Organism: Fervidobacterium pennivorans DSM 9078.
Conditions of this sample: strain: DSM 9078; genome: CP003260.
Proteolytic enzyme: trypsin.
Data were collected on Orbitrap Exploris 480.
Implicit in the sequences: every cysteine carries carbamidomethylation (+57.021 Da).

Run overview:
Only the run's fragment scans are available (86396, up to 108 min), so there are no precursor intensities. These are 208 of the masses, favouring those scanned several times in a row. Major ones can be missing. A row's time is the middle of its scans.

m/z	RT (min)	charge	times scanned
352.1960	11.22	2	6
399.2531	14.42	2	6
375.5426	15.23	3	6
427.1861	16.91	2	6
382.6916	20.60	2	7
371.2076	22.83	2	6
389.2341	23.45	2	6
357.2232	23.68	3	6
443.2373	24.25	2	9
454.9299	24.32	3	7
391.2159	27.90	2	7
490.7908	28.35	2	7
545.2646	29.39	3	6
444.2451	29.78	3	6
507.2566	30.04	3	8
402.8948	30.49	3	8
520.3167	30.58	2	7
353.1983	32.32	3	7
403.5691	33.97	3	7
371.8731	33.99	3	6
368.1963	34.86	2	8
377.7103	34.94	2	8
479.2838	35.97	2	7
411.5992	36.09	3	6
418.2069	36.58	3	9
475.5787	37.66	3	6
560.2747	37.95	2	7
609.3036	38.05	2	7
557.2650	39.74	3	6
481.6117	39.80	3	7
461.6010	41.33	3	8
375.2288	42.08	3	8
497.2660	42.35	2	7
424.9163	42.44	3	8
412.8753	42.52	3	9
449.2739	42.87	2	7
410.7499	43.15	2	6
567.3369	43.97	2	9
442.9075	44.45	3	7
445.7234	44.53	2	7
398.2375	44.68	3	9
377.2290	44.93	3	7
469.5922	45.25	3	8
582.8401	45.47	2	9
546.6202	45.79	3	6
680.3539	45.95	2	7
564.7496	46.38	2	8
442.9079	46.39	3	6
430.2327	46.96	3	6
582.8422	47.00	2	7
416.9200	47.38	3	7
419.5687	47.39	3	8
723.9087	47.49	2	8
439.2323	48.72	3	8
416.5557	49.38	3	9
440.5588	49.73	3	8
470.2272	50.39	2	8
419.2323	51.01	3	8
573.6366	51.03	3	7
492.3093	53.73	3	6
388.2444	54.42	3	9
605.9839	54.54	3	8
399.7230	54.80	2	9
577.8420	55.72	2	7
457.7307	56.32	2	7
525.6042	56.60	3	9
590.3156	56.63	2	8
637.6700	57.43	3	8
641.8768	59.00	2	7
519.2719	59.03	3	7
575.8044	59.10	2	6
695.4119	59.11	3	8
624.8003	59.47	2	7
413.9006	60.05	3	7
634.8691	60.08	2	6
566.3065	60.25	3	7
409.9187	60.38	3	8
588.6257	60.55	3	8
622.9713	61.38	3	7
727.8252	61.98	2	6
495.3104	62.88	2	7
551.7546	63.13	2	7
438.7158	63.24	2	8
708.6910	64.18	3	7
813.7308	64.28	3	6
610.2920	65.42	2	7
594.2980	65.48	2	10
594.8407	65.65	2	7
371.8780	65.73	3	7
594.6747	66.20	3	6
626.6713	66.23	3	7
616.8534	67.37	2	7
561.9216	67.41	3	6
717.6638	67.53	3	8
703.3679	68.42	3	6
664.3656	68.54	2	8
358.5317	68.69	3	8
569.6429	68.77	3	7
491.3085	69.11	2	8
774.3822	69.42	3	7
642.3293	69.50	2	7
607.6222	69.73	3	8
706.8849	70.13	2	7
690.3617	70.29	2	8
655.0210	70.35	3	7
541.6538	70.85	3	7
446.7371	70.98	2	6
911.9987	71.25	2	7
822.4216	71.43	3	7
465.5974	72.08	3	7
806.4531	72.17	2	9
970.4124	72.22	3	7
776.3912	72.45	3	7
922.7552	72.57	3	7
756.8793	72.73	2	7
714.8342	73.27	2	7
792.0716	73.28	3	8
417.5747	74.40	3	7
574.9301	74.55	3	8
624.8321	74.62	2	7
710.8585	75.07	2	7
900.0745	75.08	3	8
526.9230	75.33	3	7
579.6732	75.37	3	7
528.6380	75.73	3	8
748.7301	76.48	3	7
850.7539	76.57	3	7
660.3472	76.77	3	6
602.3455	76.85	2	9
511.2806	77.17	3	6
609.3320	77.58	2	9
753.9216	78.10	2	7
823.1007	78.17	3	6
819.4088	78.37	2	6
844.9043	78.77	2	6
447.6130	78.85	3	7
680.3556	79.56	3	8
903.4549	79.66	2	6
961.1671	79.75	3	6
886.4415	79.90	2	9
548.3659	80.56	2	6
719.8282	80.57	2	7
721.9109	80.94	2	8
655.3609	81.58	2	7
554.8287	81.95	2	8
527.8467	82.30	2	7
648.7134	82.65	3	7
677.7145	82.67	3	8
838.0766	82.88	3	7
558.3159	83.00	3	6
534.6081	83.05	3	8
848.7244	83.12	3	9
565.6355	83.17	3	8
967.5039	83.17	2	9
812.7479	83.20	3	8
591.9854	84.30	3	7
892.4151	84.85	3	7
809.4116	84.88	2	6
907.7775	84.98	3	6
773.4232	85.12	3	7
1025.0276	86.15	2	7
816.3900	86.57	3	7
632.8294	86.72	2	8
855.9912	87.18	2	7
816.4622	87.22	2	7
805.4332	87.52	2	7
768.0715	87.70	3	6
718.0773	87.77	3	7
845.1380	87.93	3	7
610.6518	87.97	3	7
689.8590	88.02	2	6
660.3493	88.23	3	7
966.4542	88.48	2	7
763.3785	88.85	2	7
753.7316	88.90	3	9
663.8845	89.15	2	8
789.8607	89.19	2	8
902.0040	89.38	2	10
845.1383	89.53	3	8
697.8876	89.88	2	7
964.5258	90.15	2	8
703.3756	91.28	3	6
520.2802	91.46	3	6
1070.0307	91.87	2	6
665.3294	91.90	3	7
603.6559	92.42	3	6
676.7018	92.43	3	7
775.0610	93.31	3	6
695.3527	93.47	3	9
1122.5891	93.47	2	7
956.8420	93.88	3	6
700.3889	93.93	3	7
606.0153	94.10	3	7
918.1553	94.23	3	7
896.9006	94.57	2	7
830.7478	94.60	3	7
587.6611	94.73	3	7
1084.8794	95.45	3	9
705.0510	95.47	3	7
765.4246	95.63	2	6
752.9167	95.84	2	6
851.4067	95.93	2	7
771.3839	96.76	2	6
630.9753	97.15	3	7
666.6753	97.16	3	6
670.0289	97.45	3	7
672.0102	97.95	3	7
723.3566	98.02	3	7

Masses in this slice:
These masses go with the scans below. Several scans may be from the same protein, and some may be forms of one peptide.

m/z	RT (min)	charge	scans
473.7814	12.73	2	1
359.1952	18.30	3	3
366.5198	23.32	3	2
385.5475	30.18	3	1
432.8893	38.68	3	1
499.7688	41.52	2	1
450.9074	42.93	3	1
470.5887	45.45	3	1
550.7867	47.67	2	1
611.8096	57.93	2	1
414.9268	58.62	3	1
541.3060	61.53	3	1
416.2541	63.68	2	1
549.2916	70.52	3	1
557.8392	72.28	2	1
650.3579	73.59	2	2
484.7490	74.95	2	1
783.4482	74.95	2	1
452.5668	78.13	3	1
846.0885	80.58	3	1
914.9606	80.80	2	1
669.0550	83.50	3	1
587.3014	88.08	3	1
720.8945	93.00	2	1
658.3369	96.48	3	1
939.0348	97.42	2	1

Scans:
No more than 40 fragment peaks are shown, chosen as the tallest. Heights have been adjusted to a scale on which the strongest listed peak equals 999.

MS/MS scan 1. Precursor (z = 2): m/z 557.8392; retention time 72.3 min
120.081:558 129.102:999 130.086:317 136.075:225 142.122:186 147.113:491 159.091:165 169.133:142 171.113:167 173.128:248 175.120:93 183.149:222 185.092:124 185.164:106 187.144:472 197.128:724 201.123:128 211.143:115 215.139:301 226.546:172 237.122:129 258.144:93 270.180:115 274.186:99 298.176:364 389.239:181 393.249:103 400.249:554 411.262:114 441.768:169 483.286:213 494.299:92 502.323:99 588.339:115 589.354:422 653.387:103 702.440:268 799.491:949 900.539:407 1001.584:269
First choice: ITTPISILEK
ID confidence: very strong
Also possible: n/a
Annotation: [(147.113, "y1 +K"), (389.239, "y3 +LE"), (502.323, "y4 +I"), (589.354, "y5 +S"), (702.440, "y6 +I"), (799.491, "y7 +P"), (400.249, "y7^2+"), (900.539, "y8 +T"), (1001.584, "y9 +T"), (215.139, "b2 +IT"), (129.102, "y1-H2O"), (130.086, "y1-NH3"), (258.144, "y2-H2O"), (441.768, "y8-H2O^2+"), (197.128, "b2-H2O"), (298.176, "b3-H2O"), (187.144, "a2"), (173.128, "int(IS-CO)"), (183.149, "int(PI-CO)"), (201.123, "int(IS)"), (211.143, "int(PI)"), (411.262, "int(PISI)"), (653.387, "int(PISILE)")]

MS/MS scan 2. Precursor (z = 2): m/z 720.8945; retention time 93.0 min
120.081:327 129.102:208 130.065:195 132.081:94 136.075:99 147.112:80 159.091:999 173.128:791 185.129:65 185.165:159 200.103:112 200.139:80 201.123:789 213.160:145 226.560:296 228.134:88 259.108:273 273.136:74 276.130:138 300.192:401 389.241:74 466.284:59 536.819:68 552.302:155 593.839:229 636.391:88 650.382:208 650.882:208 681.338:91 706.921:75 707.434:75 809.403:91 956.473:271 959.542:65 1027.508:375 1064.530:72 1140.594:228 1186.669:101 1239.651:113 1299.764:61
First choice: SIVLAFQEYLEK at M+1
ID confidence: very strong
Also possible: n/a
Annotation: [(147.112, "y1 +K"), (389.241, "y3 +LE"), (552.302, "y4 +Y"), (809.403, "y6 +QE"), (956.473, "y7 +F"), (1027.508, "y8 +A"), (1140.594, "y9 +L"), (1239.651, "y10 +V"), (201.123, "b2 +SI"), (300.192, "b3 +V"), (129.102, "y1-H2O"), (173.128, "a2"), (185.129, "int(LA)"), (185.165, "int(IV-CO)"), (213.160, "int(IV)"), (120.081, "imm(F)"), (136.075, "imm(Y)")]

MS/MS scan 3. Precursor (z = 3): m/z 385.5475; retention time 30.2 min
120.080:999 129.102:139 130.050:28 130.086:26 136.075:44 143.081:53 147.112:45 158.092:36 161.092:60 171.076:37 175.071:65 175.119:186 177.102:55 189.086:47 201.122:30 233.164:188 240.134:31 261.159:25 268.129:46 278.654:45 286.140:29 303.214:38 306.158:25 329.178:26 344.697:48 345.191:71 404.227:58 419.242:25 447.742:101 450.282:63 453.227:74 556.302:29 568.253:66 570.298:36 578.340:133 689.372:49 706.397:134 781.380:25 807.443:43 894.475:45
First choice: FLSTQQFKR
ID confidence: very strong
Also possible: n/a
Annotation: [(175.119, "y1 +R"), (303.214, "y2 +K"), (450.282, "y3 +F"), (578.340, "y4 +Q"), (706.397, "y5 +Q"), (807.443, "y6 +T"), (404.227, "y6^2+"), (894.475, "y7 +S"), (447.742, "y7^2+"), (261.159, "b2 +FL"), (158.092, "y1-NH3"), (689.372, "y5-NH3"), (345.191, "y5-NH3^2+"), (233.164, "a2"), (161.092, "int(ST-CO)"), (171.076, "int(ST-H2O)"), (189.086, "int(ST)"), (201.122, "int(LS)"), (120.080, "imm(F)")]

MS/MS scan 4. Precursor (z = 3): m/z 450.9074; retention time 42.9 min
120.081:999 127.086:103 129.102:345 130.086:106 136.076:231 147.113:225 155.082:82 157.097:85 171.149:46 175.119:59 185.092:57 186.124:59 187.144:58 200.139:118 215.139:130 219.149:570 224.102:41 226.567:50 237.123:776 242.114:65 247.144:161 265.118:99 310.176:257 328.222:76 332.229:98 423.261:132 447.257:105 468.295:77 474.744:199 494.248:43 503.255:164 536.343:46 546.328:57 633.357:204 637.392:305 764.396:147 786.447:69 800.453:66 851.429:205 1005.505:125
First choice: FVVGPSMSVDGKK
ID confidence: very strong
Also possible: n/a
Annotation: [(147.113, "y1 +K"), (332.229, "y3 +GK"), (447.257, "y4 +D"), (546.328, "y5 +V"), (633.357, "y6 +S"), (764.396, "y7 +M"), (851.429, "y8 +S"), (474.744, "y9^2+ +P"), (1005.505, "y10 +G"), (503.255, "y10^2+"), (247.144, "b2 +FV"), (129.102, "y1-H2O"), (130.086, "y1-NH3"), (494.248, "y10-H2O^2+"), (219.149, "a2"), (127.086, "int(GP-CO)"), (155.082, "int(GP)"), (157.097, "int(VG)"), (185.092, "int(PS)"), (186.124, "int(GK)"), (224.102, "int(GPS-H2O)"), (242.114, "int(GPS)"), (120.081, "imm(F)")]
Further peaks fit a co-eluting peptide: TYTIIYK, 2+, precursor 451.25. Ions: b2 265.118, y2 310.176, y3 423.261, y4 536.343, y5 637.392, y6 800.453

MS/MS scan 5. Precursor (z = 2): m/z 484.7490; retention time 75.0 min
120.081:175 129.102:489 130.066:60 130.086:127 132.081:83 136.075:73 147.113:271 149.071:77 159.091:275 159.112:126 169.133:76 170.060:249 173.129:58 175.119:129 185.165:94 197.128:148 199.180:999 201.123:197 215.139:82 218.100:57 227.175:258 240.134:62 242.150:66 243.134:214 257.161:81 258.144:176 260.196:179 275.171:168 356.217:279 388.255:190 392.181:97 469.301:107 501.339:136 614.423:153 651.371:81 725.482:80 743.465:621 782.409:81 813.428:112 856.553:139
First choice: WMLYDIK
ID confidence: moderate
Also possible: WMLYDLK, very weak
The I/L forms fit the peaks equally well.
Annotation for the first candidate: [(147.113, "y1 +K"), (260.196, "y2 +I"), (651.371, "y5 +LYD"), (782.409, "y6 +M"), (129.102, "y1-H2O"), (130.086, "y1-NH3"), (136.075, "imm(Y)"), (159.091, "imm(W)")]
Further peaks fit a co-eluting peptide: LIELLLQK, 2+, precursor 485.32. Ions: b2 227.175, y2 275.171, b3 356.217, y3 388.255, b4 469.301, y4 501.339, y5 614.423, y6 743.465, y7 856.553

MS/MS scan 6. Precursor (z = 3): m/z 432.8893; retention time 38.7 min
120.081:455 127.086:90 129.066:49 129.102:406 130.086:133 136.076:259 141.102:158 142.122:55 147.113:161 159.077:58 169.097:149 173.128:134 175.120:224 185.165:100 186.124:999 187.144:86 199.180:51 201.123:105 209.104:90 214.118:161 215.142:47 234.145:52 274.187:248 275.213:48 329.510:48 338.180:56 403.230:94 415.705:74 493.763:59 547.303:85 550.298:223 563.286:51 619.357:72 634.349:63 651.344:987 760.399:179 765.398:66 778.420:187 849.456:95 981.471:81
First choice: LTTSEMDIMKK
ID confidence: strong
Also possible: n/a
Annotation: [(147.113, "y1 +K"), (275.213, "y2 +K"), (634.349, "y5 +DIM"), (765.398, "y6 +M"), (981.471, "y8 +SE"), (215.142, "b2 +LT"), (129.102, "y1-H2O"), (130.086, "y1-NH3"), (187.144, "a2")]

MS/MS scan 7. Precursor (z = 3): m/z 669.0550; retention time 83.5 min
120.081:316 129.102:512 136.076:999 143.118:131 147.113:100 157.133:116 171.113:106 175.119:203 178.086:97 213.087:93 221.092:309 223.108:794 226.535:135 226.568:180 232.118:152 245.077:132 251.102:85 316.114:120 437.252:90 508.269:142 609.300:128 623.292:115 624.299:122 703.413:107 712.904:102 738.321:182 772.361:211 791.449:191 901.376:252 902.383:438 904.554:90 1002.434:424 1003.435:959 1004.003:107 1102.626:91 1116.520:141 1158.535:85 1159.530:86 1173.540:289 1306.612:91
First choice: KYNILALSPTITSTELLK
ID confidence: weak
Also possible: n/a
Annotation: [(147.113, "y1 +K"), (791.449, "y7"), (1102.626, "y10 +PTI"), (703.413, "b6"), (129.102, "y1-H2O"), (136.076, "imm(Y)")]
Further peaks fit a co-eluting peptide: YGITYDDFWR, 2+, precursor 668.30. Ions: y1 175.119, b2 221.092, y3 508.269, y4 623.292, y5 738.321, y7 1002.434

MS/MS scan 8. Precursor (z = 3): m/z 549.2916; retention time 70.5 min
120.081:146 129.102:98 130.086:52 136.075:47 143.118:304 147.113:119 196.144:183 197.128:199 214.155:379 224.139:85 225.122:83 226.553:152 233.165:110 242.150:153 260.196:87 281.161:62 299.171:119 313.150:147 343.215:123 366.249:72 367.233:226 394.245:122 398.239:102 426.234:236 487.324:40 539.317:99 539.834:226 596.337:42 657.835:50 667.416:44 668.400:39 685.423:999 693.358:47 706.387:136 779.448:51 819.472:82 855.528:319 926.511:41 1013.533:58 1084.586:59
First choice: IFATEASFSKEFLR
ID confidence: strong
Also possible: n/a
Annotation: [(779.448, "y6"), (926.511, "y7 +F"), (1013.533, "y8 +S"), (1084.586, "y9 +A"), (657.835, "y11^2+ +TE"), (693.358, "y12^2+ +A"), (233.165, "a2"), (120.081, "imm(F)")]
Further peaks fit a co-eluting peptide: QLGIPTNILK, 2+, precursor 548.84. Ions: y1 147.113, b2 242.150, y2 260.196, b3 299.171, y4 487.324, y6 685.423, y8 855.528

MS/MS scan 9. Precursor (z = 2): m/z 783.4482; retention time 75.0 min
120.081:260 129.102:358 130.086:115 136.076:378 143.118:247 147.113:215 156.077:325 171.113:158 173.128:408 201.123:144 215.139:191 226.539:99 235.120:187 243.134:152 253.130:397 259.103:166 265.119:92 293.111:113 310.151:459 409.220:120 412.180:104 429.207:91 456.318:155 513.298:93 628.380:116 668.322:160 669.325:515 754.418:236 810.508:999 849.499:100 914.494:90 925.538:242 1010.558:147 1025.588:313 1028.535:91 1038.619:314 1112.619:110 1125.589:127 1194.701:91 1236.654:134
First choice: AVSNGVLDPGPVSILK
ID confidence: strong
Also possible: n/a
Annotation: [(147.113, "y1 +K"), (810.508, "y8"), (925.538, "y9 +D"), (1038.619, "y10 +L"), (1194.701, "y12 +GV"), (171.113, "b2 +AV"), (429.207, "b5 +SNG"), (129.102, "y1-H2O"), (130.086, "y1-NH3"), (412.180, "b5-NH3"), (143.118, "a2"), (259.103, "int(SNG)")]

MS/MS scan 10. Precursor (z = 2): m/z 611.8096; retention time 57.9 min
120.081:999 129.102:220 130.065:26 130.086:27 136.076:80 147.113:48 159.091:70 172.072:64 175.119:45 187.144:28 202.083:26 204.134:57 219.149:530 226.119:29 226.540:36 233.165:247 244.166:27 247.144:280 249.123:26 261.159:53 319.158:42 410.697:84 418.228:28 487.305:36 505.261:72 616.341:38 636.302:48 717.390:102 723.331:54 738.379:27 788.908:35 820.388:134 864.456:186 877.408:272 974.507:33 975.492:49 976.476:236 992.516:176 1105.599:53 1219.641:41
Compared with scan 4, the neutral mass is about 128.10 Da lighter. Shared peaks include scan 4's b2 and y1. Moved by the same mass: that scan's y3 to 204.134 (y2 here), y4 to 319.158 (y3 here), y5 to 418.228 (y4 here), y6 to 505.261 (y5 here), y7 to 636.302 (y6 here).
First choice: FVVGPSMSVDGK
ID confidence: very strong
Also possible: n/a
Annotation: [(147.113, "y1 +K"), (204.134, "y2 +G"), (319.158, "y3 +D"), (418.228, "y4 +V"), (505.261, "y5 +S"), (636.302, "y6 +M"), (723.331, "y7 +S"), (820.388, "y8 +P"), (410.697, "y8^2+"), (877.408, "y9 +G"), (976.476, "y10 +V"), (247.144, "b2 +FV"), (129.102, "y1-H2O"), (130.086, "y1-NH3"), (219.149, "a2"), (120.081, "imm(F)")]

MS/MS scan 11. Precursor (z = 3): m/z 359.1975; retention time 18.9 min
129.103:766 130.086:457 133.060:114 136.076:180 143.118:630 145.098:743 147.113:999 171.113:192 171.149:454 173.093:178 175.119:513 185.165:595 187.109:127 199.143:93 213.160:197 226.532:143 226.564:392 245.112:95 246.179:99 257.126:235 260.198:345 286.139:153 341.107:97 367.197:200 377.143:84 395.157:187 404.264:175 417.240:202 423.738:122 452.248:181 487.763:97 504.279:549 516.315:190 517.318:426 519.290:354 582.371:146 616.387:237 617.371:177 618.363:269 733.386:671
First choice: TAGIDVDKTR
ID confidence: very strong
Also possible: n/a
Annotation: [(175.119, "y1 +R"), (404.264, "y3 +KT"), (519.290, "y4 +D"), (618.363, "y5 +V"), (733.386, "y6 +D"), (367.197, "y6^2+"), (423.738, "y7^2+ +I"), (452.248, "y8^2+ +G"), (487.763, "y9^2+ +A"), (173.093, "b2 +TA"), (145.098, "a2"), (286.139, "int(GID)")]

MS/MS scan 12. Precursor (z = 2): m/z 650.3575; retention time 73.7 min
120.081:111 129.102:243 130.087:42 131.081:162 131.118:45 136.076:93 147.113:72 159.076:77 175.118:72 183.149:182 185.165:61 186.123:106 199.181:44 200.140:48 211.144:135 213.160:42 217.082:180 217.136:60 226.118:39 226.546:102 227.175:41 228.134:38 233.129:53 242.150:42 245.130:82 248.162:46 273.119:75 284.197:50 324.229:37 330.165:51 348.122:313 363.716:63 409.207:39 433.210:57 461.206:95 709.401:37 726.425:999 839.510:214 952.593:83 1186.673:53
First choice: TDMLLPQGVGLR
ID confidence: strong
Also possible: n/a
Annotation: [(175.118, "y1 +R"), (726.425, "y7"), (363.716, "y7^2+"), (839.510, "y8 +L"), (952.593, "y9 +L"), (217.082, "b2 +TD"), (348.122, "b3 +M"), (461.206, "b4 +L"), (709.401, "y7-NH3"), (433.210, "a4"), (183.149, "int(LP-CO)"), (199.181, "int(LL-CO)"), (211.144, "int(LP)"), (217.136, "int(ML-CO)"), (226.118, "int(PQ)"), (227.175, "int(LL)"), (245.130, "int(ML)"), (324.229, "int(LLP)")]

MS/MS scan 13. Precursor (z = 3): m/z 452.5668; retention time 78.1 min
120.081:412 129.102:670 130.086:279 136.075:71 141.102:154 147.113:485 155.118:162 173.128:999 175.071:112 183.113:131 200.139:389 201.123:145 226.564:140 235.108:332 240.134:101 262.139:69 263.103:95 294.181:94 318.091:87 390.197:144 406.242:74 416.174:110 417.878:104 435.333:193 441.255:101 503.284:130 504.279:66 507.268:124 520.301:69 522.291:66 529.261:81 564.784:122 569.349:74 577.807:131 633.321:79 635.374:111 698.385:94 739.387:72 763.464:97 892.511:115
First choice: NIDSDLEKFFK
ID confidence: very strong
Also possible: n/a
Annotation: [(147.113, "y1 +K"), (294.181, "y2 +F"), (441.255, "y3 +F"), (569.349, "y4 +K"), (698.385, "y5 +E"), (406.242, "y6^2+ +L"), (507.268, "y8^2+ +SD"), (564.784, "y9^2+ +D"), (129.102, "y1-H2O"), (130.086, "y1-NH3"), (200.139, "a2"), (318.091, "int(DSD)"), (120.081, "imm(F)")]

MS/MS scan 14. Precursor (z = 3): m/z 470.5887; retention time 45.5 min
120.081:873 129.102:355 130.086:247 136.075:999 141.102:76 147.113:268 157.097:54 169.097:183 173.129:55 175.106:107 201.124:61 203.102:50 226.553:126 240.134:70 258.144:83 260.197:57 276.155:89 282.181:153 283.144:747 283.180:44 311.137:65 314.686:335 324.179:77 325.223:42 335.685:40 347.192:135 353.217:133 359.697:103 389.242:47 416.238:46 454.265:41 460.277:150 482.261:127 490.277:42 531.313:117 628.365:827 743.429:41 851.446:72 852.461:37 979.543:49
First choice: TTVEKDSFEIIK
ID confidence: strong
Also possible: n/a
Annotation: [(147.113, "y1 +K"), (260.197, "y2 +I"), (851.446, "y7"), (979.543, "y8 +K"), (490.277, "y8^2+"), (203.102, "b2 +TT"), (129.102, "y1-H2O"), (130.086, "y1-NH3"), (175.106, "a2"), (120.081, "imm(F)")]

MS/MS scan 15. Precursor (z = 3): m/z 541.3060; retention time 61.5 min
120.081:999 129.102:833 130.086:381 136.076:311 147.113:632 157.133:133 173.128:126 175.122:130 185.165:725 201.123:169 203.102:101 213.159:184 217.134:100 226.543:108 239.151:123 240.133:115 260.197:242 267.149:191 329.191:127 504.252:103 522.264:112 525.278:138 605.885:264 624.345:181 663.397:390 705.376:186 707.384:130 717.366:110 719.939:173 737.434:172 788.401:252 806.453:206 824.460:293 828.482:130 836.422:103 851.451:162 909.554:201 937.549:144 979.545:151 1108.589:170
Against scan 14, the neutral mass is about 212.15 Da heavier. The peaks in common include scan 14's y1, y2, y7 and y8.
First choice: VLTTVEKDSFEIIK
ID confidence: strong
Also possible: n/a
Annotation: [(147.113, "y1 +K"), (260.197, "y2 +I"), (851.451, "y7"), (979.545, "y8 +K"), (1108.589, "y9 +E"), (705.376, "y12^2+ +TTV"), (213.159, "b2 +VL"), (129.102, "y1-H2O"), (130.086, "y1-NH3"), (185.165, "a2"), (173.128, "int(TV-CO)"), (201.123, "int(TV)"), (203.102, "int(TT)"), (120.081, "imm(F)")]

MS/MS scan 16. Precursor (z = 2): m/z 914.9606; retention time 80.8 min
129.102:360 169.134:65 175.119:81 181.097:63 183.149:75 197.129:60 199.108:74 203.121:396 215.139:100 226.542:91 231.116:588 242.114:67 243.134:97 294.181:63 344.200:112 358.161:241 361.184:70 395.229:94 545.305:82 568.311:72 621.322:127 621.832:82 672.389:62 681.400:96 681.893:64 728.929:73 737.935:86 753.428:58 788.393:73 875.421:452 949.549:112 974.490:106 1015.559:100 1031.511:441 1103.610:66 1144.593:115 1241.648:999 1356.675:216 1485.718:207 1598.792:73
First choice: MVIEDPLGVSNEALGER
ID confidence: very strong
Also possible: n/a
Annotation: [(175.119, "y1 +R"), (361.184, "y3 +GE"), (545.305, "y5 +AL"), (788.393, "y7 +NE"), (875.421, "y8 +S"), (974.490, "y9 +V"), (1031.511, "y10 +G"), (1144.593, "y11 +L"), (1241.648, "y12 +P"), (621.322, "y12^2+"), (1356.675, "y13 +D"), (1485.718, "y14 +E"), (1598.792, "y15 +I"), (231.116, "b2 +MV"), (344.200, "b3 +I"), (203.121, "a2"), (215.139, "int(IE-CO)"), (243.134, "int(IE)"), (358.161, "int(IED)"), (568.311, "int(PLGVSN)")]

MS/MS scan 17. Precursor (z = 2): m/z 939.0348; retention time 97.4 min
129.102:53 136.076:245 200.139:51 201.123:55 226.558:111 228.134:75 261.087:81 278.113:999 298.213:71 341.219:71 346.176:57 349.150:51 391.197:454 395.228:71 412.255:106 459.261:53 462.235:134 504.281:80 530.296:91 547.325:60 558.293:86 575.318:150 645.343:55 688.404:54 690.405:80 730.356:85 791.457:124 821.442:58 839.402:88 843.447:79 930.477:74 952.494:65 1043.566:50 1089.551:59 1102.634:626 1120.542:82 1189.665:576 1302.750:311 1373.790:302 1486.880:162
First choice: YNILALSPTITSTELLK
ID confidence: very strong
Also possible: n/a
Annotation: [(690.405, "y6"), (791.457, "y7 +T"), (1102.634, "y10 +PTI"), (1189.665, "y11 +S"), (1302.750, "y12 +L"), (1373.790, "y13 +A"), (1486.880, "y14 +L"), (278.113, "b2 +YN"), (391.197, "b3 +I"), (504.281, "b4 +L"), (575.318, "b5 +A"), (688.404, "b6 +L"), (129.102, "y1-H2O"), (261.087, "b2-NH3"), (558.293, "b5-NH3"), (547.325, "a5"), (200.139, "int(NI-CO)"), (201.123, "int(LS)"), (228.134, "int(NI)"), (298.213, "int(ILA)"), (341.219, "int(NIL)"), (412.255, "int(NILA)"), (136.076, "imm(Y)")]

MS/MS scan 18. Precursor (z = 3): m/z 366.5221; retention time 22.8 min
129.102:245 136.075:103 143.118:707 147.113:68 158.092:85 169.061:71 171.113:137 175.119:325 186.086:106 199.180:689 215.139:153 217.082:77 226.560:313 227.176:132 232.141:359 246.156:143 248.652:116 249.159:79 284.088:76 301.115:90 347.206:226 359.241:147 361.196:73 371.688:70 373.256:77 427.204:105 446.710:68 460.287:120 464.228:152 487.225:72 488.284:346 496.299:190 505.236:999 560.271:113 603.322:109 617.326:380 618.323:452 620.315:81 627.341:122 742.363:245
First choice: AVGQDMHIAR
ID confidence: very strong
Also possible: n/a
Annotation: [(175.119, "y1 +R"), (246.156, "y2 +A"), (359.241, "y3 +I"), (496.299, "y4 +H"), (248.652, "y4^2+"), (627.341, "y5 +M"), (742.363, "y6 +D"), (371.688, "y6^2+"), (464.228, "y8^2+ +GQ"), (171.113, "b2 +AV"), (158.092, "y1-NH3"), (427.204, "y7-NH3^2+"), (143.118, "a2"), (301.115, "int(GQD)")]

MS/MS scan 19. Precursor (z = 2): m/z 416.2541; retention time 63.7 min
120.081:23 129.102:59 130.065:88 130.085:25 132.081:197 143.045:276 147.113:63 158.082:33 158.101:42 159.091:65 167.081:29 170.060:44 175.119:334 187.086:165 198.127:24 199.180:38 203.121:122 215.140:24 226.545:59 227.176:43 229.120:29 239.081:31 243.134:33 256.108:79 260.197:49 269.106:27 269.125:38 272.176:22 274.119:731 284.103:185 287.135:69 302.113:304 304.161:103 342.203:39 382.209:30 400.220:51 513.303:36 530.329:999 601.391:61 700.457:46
First choice: MVDILLK
ID confidence: strong
Also possible: n/a
Annotation: [(147.113, "y1 +K"), (260.197, "y2 +L"), (601.391, "y5 +DIL"), (700.457, "y6 +V"), (129.102, "y1-H2O"), (130.085, "y1-NH3"), (203.121, "a2")]

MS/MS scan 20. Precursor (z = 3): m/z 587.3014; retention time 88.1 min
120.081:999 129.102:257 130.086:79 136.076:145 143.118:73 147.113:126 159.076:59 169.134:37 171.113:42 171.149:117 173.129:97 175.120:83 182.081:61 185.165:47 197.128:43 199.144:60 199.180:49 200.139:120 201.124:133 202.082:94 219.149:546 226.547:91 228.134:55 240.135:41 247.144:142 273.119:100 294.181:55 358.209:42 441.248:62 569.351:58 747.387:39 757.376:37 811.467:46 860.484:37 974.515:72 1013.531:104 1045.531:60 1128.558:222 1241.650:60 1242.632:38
Against scan 13, this peptide measures about 404.20 Da heavier. The peaks in common include scan 13's y1, y2, y3 and y4.
First choice: FVASNIDSDLEKFFK
ID confidence: very strong
Also possible: n/a
Annotation: [(147.113, "y1 +K"), (294.181, "y2 +F"), (441.248, "y3 +F"), (569.351, "y4 +K"), (811.467, "y6 +LE"), (1013.531, "y8 +SD"), (1128.558, "y9 +D"), (1241.650, "y10 +I"), (757.376, "y13^2+ +ASN"), (247.144, "b2 +FV"), (129.102, "y1-H2O"), (130.086, "y1-NH3"), (219.149, "a2"), (143.118, "int(VA-CO)"), (159.076, "int(AS)"), (171.113, "int(VA)"), (200.139, "int(NI-CO)"), (202.082, "int(SN)"), (228.134, "int(NI)"), (273.119, "int(ASN)"), (120.081, "imm(F)")]

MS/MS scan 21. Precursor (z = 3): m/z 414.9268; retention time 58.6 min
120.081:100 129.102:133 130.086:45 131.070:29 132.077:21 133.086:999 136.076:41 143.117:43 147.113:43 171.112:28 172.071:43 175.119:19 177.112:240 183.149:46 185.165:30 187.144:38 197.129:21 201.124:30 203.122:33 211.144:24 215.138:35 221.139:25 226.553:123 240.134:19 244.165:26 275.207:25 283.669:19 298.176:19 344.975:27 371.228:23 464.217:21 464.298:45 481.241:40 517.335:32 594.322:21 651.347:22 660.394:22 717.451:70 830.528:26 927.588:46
Relative to scan 1, the neutral mass is about 128.09 Da heavier. Recurring here: scan 1's b2 and y1. Shifted by that mass, divided by the ion's charge: that scan's y3 to 517.335 (y4 here), y5 to 717.451 (y6 here), y6 to 830.528 (y7 here), y7 to 927.588 (y8 here), y7^2+ to 464.298 (y8^2+ here).
First choice: ITTPISILEKK
ID confidence: very strong
Also possible: n/a
Annotation: [(147.113, "y1 +K"), (275.207, "y2 +K"), (517.335, "y4 +LE"), (717.451, "y6 +SI"), (830.528, "y7 +I"), (927.588, "y8 +P"), (464.298, "y8^2+"), (215.138, "b2 +IT"), (129.102, "y1-H2O"), (130.086, "y1-NH3"), (197.129, "b2-H2O"), (298.176, "b3-H2O"), (187.144, "a2")]

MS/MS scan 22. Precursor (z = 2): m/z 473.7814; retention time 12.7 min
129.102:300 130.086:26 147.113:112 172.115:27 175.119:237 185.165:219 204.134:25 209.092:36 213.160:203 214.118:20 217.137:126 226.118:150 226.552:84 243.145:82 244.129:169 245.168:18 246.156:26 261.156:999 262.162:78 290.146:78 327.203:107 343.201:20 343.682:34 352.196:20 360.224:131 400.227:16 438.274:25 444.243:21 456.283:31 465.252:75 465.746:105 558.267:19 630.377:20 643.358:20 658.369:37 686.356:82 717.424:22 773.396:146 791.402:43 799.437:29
First choice: unknown

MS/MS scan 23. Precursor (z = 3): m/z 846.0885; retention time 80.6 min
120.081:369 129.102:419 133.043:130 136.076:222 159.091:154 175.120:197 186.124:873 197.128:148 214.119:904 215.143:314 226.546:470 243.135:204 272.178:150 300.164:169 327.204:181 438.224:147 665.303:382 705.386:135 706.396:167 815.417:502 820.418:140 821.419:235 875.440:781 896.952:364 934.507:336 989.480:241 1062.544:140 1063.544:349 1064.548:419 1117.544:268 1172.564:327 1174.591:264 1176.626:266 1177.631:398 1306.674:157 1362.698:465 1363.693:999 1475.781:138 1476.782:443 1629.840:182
First choice: EIECIVYPTEKDETDLELAIR
ID confidence: strong
Also possible: n/a
Annotation: [(175.120, "y1 +R"), (1174.591, "y10"), (1629.840, "y14"), (815.417, "y14^2+"), (896.952, "y15^2+ +Y"), (243.135, "b2 +EI"), (1172.564, "b20-H2O^2+"), (215.143, "a2"), (133.043, "imm(C(cam))"), (136.076, "imm(Y)")]

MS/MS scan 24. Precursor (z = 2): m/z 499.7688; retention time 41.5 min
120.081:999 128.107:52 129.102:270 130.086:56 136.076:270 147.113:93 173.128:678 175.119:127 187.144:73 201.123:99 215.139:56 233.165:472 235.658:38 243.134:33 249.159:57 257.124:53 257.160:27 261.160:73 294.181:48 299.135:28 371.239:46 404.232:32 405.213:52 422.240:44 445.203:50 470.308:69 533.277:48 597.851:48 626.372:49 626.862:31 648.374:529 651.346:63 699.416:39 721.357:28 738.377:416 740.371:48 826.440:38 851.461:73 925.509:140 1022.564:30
Compared with scan 3, this peptide measures about 156.10 Da lighter. Recurring here: that scan's b2. Shifted by that mass: that scan's y2 to 147.113 (y1 here), y3 to 294.181 (y2 here), y4 to 422.240 (y3 here), y6 to 651.346 (y5 here), y7 to 738.377 (y6 here).
First choice: FLSTQQFK
ID confidence: very strong
Also possible: n/a
Annotation: [(147.113, "y1 +K"), (294.181, "y2 +F"), (422.240, "y3 +Q"), (651.346, "y5 +TQ"), (738.377, "y6 +S"), (851.461, "y7 +L"), (261.160, "b2 +FL"), (129.102, "y1-H2O"), (130.086, "y1-NH3"), (405.213, "y3-NH3"), (721.357, "y6-NH3"), (233.165, "a2"), (173.128, "int(LS-CO)"), (201.123, "int(LS)"), (257.124, "int(QQ)"), (445.203, "int(STQQ)"), (120.081, "imm(F)")]

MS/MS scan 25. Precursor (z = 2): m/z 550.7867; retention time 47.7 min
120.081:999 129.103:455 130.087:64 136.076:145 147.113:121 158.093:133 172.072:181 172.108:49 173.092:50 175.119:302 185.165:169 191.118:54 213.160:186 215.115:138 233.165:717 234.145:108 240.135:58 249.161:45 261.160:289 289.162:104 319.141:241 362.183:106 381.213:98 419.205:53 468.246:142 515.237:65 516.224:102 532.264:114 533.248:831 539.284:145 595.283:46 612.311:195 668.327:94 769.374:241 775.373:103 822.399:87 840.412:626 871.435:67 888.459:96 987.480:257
Compared with scan 8, this peptide measures about 545.29 Da lighter. Shifted by that mass: that scan's y7 to 381.213 (y3 here), y8 to 468.246 (y4 here), y9 to 539.284 (y5 here).
First choice: IFATEASFSK
ID confidence: very strong
Also possible: n/a
Annotation: [(147.113, "y1 +K"), (234.145, "y2 +S"), (381.213, "y3 +F"), (468.246, "y4 +S"), (539.284, "y5 +A"), (668.327, "y6 +E"), (769.374, "y7 +T"), (840.412, "y8 +A"), (987.480, "y9 +F"), (261.160, "b2 +IF"), (129.103, "y1-H2O"), (130.087, "y1-NH3"), (822.399, "y8-H2O"), (233.165, "a2"), (173.092, "int(AT)"), (120.081, "imm(F)")]

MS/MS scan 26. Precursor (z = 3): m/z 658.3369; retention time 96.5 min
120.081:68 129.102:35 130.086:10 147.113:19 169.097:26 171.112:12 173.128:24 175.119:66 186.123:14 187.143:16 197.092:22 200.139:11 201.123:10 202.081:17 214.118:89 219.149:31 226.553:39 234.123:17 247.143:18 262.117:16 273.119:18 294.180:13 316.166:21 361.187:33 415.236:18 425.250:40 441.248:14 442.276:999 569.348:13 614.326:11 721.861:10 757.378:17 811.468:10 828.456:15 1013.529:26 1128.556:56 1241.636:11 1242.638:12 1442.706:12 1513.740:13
Against scan 20, the neutral mass is about 213.11 Da heavier. Recurring here: that scan's y2, y3, y4, y6, y8, y9, y10 and y13^2+.
First choice: VNFVASNIDSDLEKFFK
ID confidence: very strong
Also possible: n/a
Annotation: [(147.113, "y1 +K"), (294.180, "y2 +F"), (441.248, "y3 +F"), (569.348, "y4 +K"), (811.468, "y6 +LE"), (1013.529, "y8 +SD"), (1128.556, "y9 +D"), (1241.636, "y10 +I"), (1442.706, "y12 +SN"), (721.861, "y12^2+"), (1513.740, "y13 +A"), (757.378, "y13^2+"), (214.118, "b2 +VN"), (361.187, "b3 +F"), (129.102, "y1-H2O"), (130.086, "y1-NH3"), (197.092, "b2-NH3"), (186.123, "a2"), (273.119, "int(ASN)"), (120.081, "imm(F)"), (1242.638, "y10 M+1")]

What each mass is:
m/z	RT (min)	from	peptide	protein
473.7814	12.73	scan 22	unknown	-
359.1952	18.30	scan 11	TAGIDVDKTR	Permease component of ribose/xylose/arabinose/galactoside ABC-type transporters (H9UE08)
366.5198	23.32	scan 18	AVGQDMHIAR	Permease component of ribose/xylose/arabinose/galactoside ABC-type transporters (H9UE08)
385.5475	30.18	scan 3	FLSTQQFKR	ABC-type branched-chain amino acid transport system, periplasmic component (H9UBW4)
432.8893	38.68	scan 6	LTTSEMDIMKK	Domain HDIG-containing protein (H9UC02)
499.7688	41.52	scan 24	FLSTQQFK	ABC-type branched-chain amino acid transport system, periplasmic component (H9UBW4)
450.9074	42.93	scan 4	FVVGPSMSVDGKK	ABC-type branched-chain amino acid transport system, periplasmic component (H9UBW4)
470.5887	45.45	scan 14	TTVEKDSFEIIK	ABC-type branched-chain amino acid transport system, periplasmic component (H9UBW4)
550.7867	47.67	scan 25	IFATEASFSK	ABC-type branched-chain amino acid transport system, periplasmic component (H9UBW4)
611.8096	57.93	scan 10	FVVGPSMSVDGK	ABC-type branched-chain amino acid transport system, periplasmic component (H9UBW4)
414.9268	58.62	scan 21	ITTPISILEKK	Domain HDIG-containing protein (H9UC02)
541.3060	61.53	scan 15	VLTTVEKDSFEIIK	ABC-type branched-chain amino acid transport system, periplasmic component (H9UBW4)
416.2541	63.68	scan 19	MVDILLK	Domain HDIG-containing protein (H9UC02)
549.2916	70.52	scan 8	IFATEASFSKEFLR	ABC-type branched-chain amino acid transport system, periplasmic component (H9UBW4)
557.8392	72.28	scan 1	ITTPISILEK	Domain HDIG-containing protein (H9UC02)
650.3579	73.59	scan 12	TDMLLPQGVGLR	Permease component of ribose/xylose/arabinose/galactoside ABC-type transporters (H9UE08)
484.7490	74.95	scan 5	WMLYDIK (I or L uncertain)	Domain HDIG-containing protein (H9UC02)
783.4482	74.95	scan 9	AVSNGVLDPGPVSILK	Domain HDIG-containing protein (H9UC02)
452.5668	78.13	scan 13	NIDSDLEKFFK	ABC-type branched-chain amino acid transport system, periplasmic component (H9UBW4)
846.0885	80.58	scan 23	EIECIVYPTEKDETDLELAIR	Thiamine diphosphokinase (H9UBC5)
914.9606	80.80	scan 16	MVIEDPLGVSNEALGER	Thiamine diphosphokinase (H9UBC5)
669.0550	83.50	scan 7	KYNILALSPTITSTELLK (uncertain)	ABC-type branched-chain amino acid transport system, periplasmic component (H9UBW4), if the peptide is right
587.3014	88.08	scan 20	FVASNIDSDLEKFFK	ABC-type branched-chain amino acid transport system, periplasmic component (H9UBW4)
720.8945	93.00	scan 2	SIVLAFQEYLEK at M+1	ABC-type branched-chain amino acid transport system, periplasmic component (H9UBW4)
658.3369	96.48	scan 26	VNFVASNIDSDLEKFFK	ABC-type branched-chain amino acid transport system, periplasmic component (H9UBW4)
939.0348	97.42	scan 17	YNILALSPTITSTELLK	ABC-type branched-chain amino acid transport system, periplasmic component (H9UBW4)

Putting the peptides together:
- Scans 1, 5, 6, 9, 19 and 21: 6 peptides of Domain HDIG-containing protein (Ferpe_0934, H9UC02). These scans cover residues 1-7, 183-189, 267-277, 280-290 and 370-385 of its 416 residues.
- Scans 2, 3, 4, 8, 10, 13, 14, 15, 17, 20, 24, 25 and 26: 13 peptides of ABC-type branched-chain amino acid transport system, periplasmic component (Ferpe_0895, H9UBW4). These scans cover residues 47-63, 72-84, 92-108, 121-132, 185-198, 209-222 and 261-269 of its 308 residues. Scan 7 may belong here too.
- Scans 11, 12 and 18: 3 peptides of Permease component of ribose/xylose/arabinose/galactoside ABC-type transporters (Ferpe_1693, H9UE08). These scans cover residues 158-169 and 224-243 of its 356 residues.
- Scans 16 and 23: 2 peptides of Thiamine diphosphokinase (Ferpe_0695, H9UBC5). These scans cover residues 62-82 and 170-186 of its 206 residues.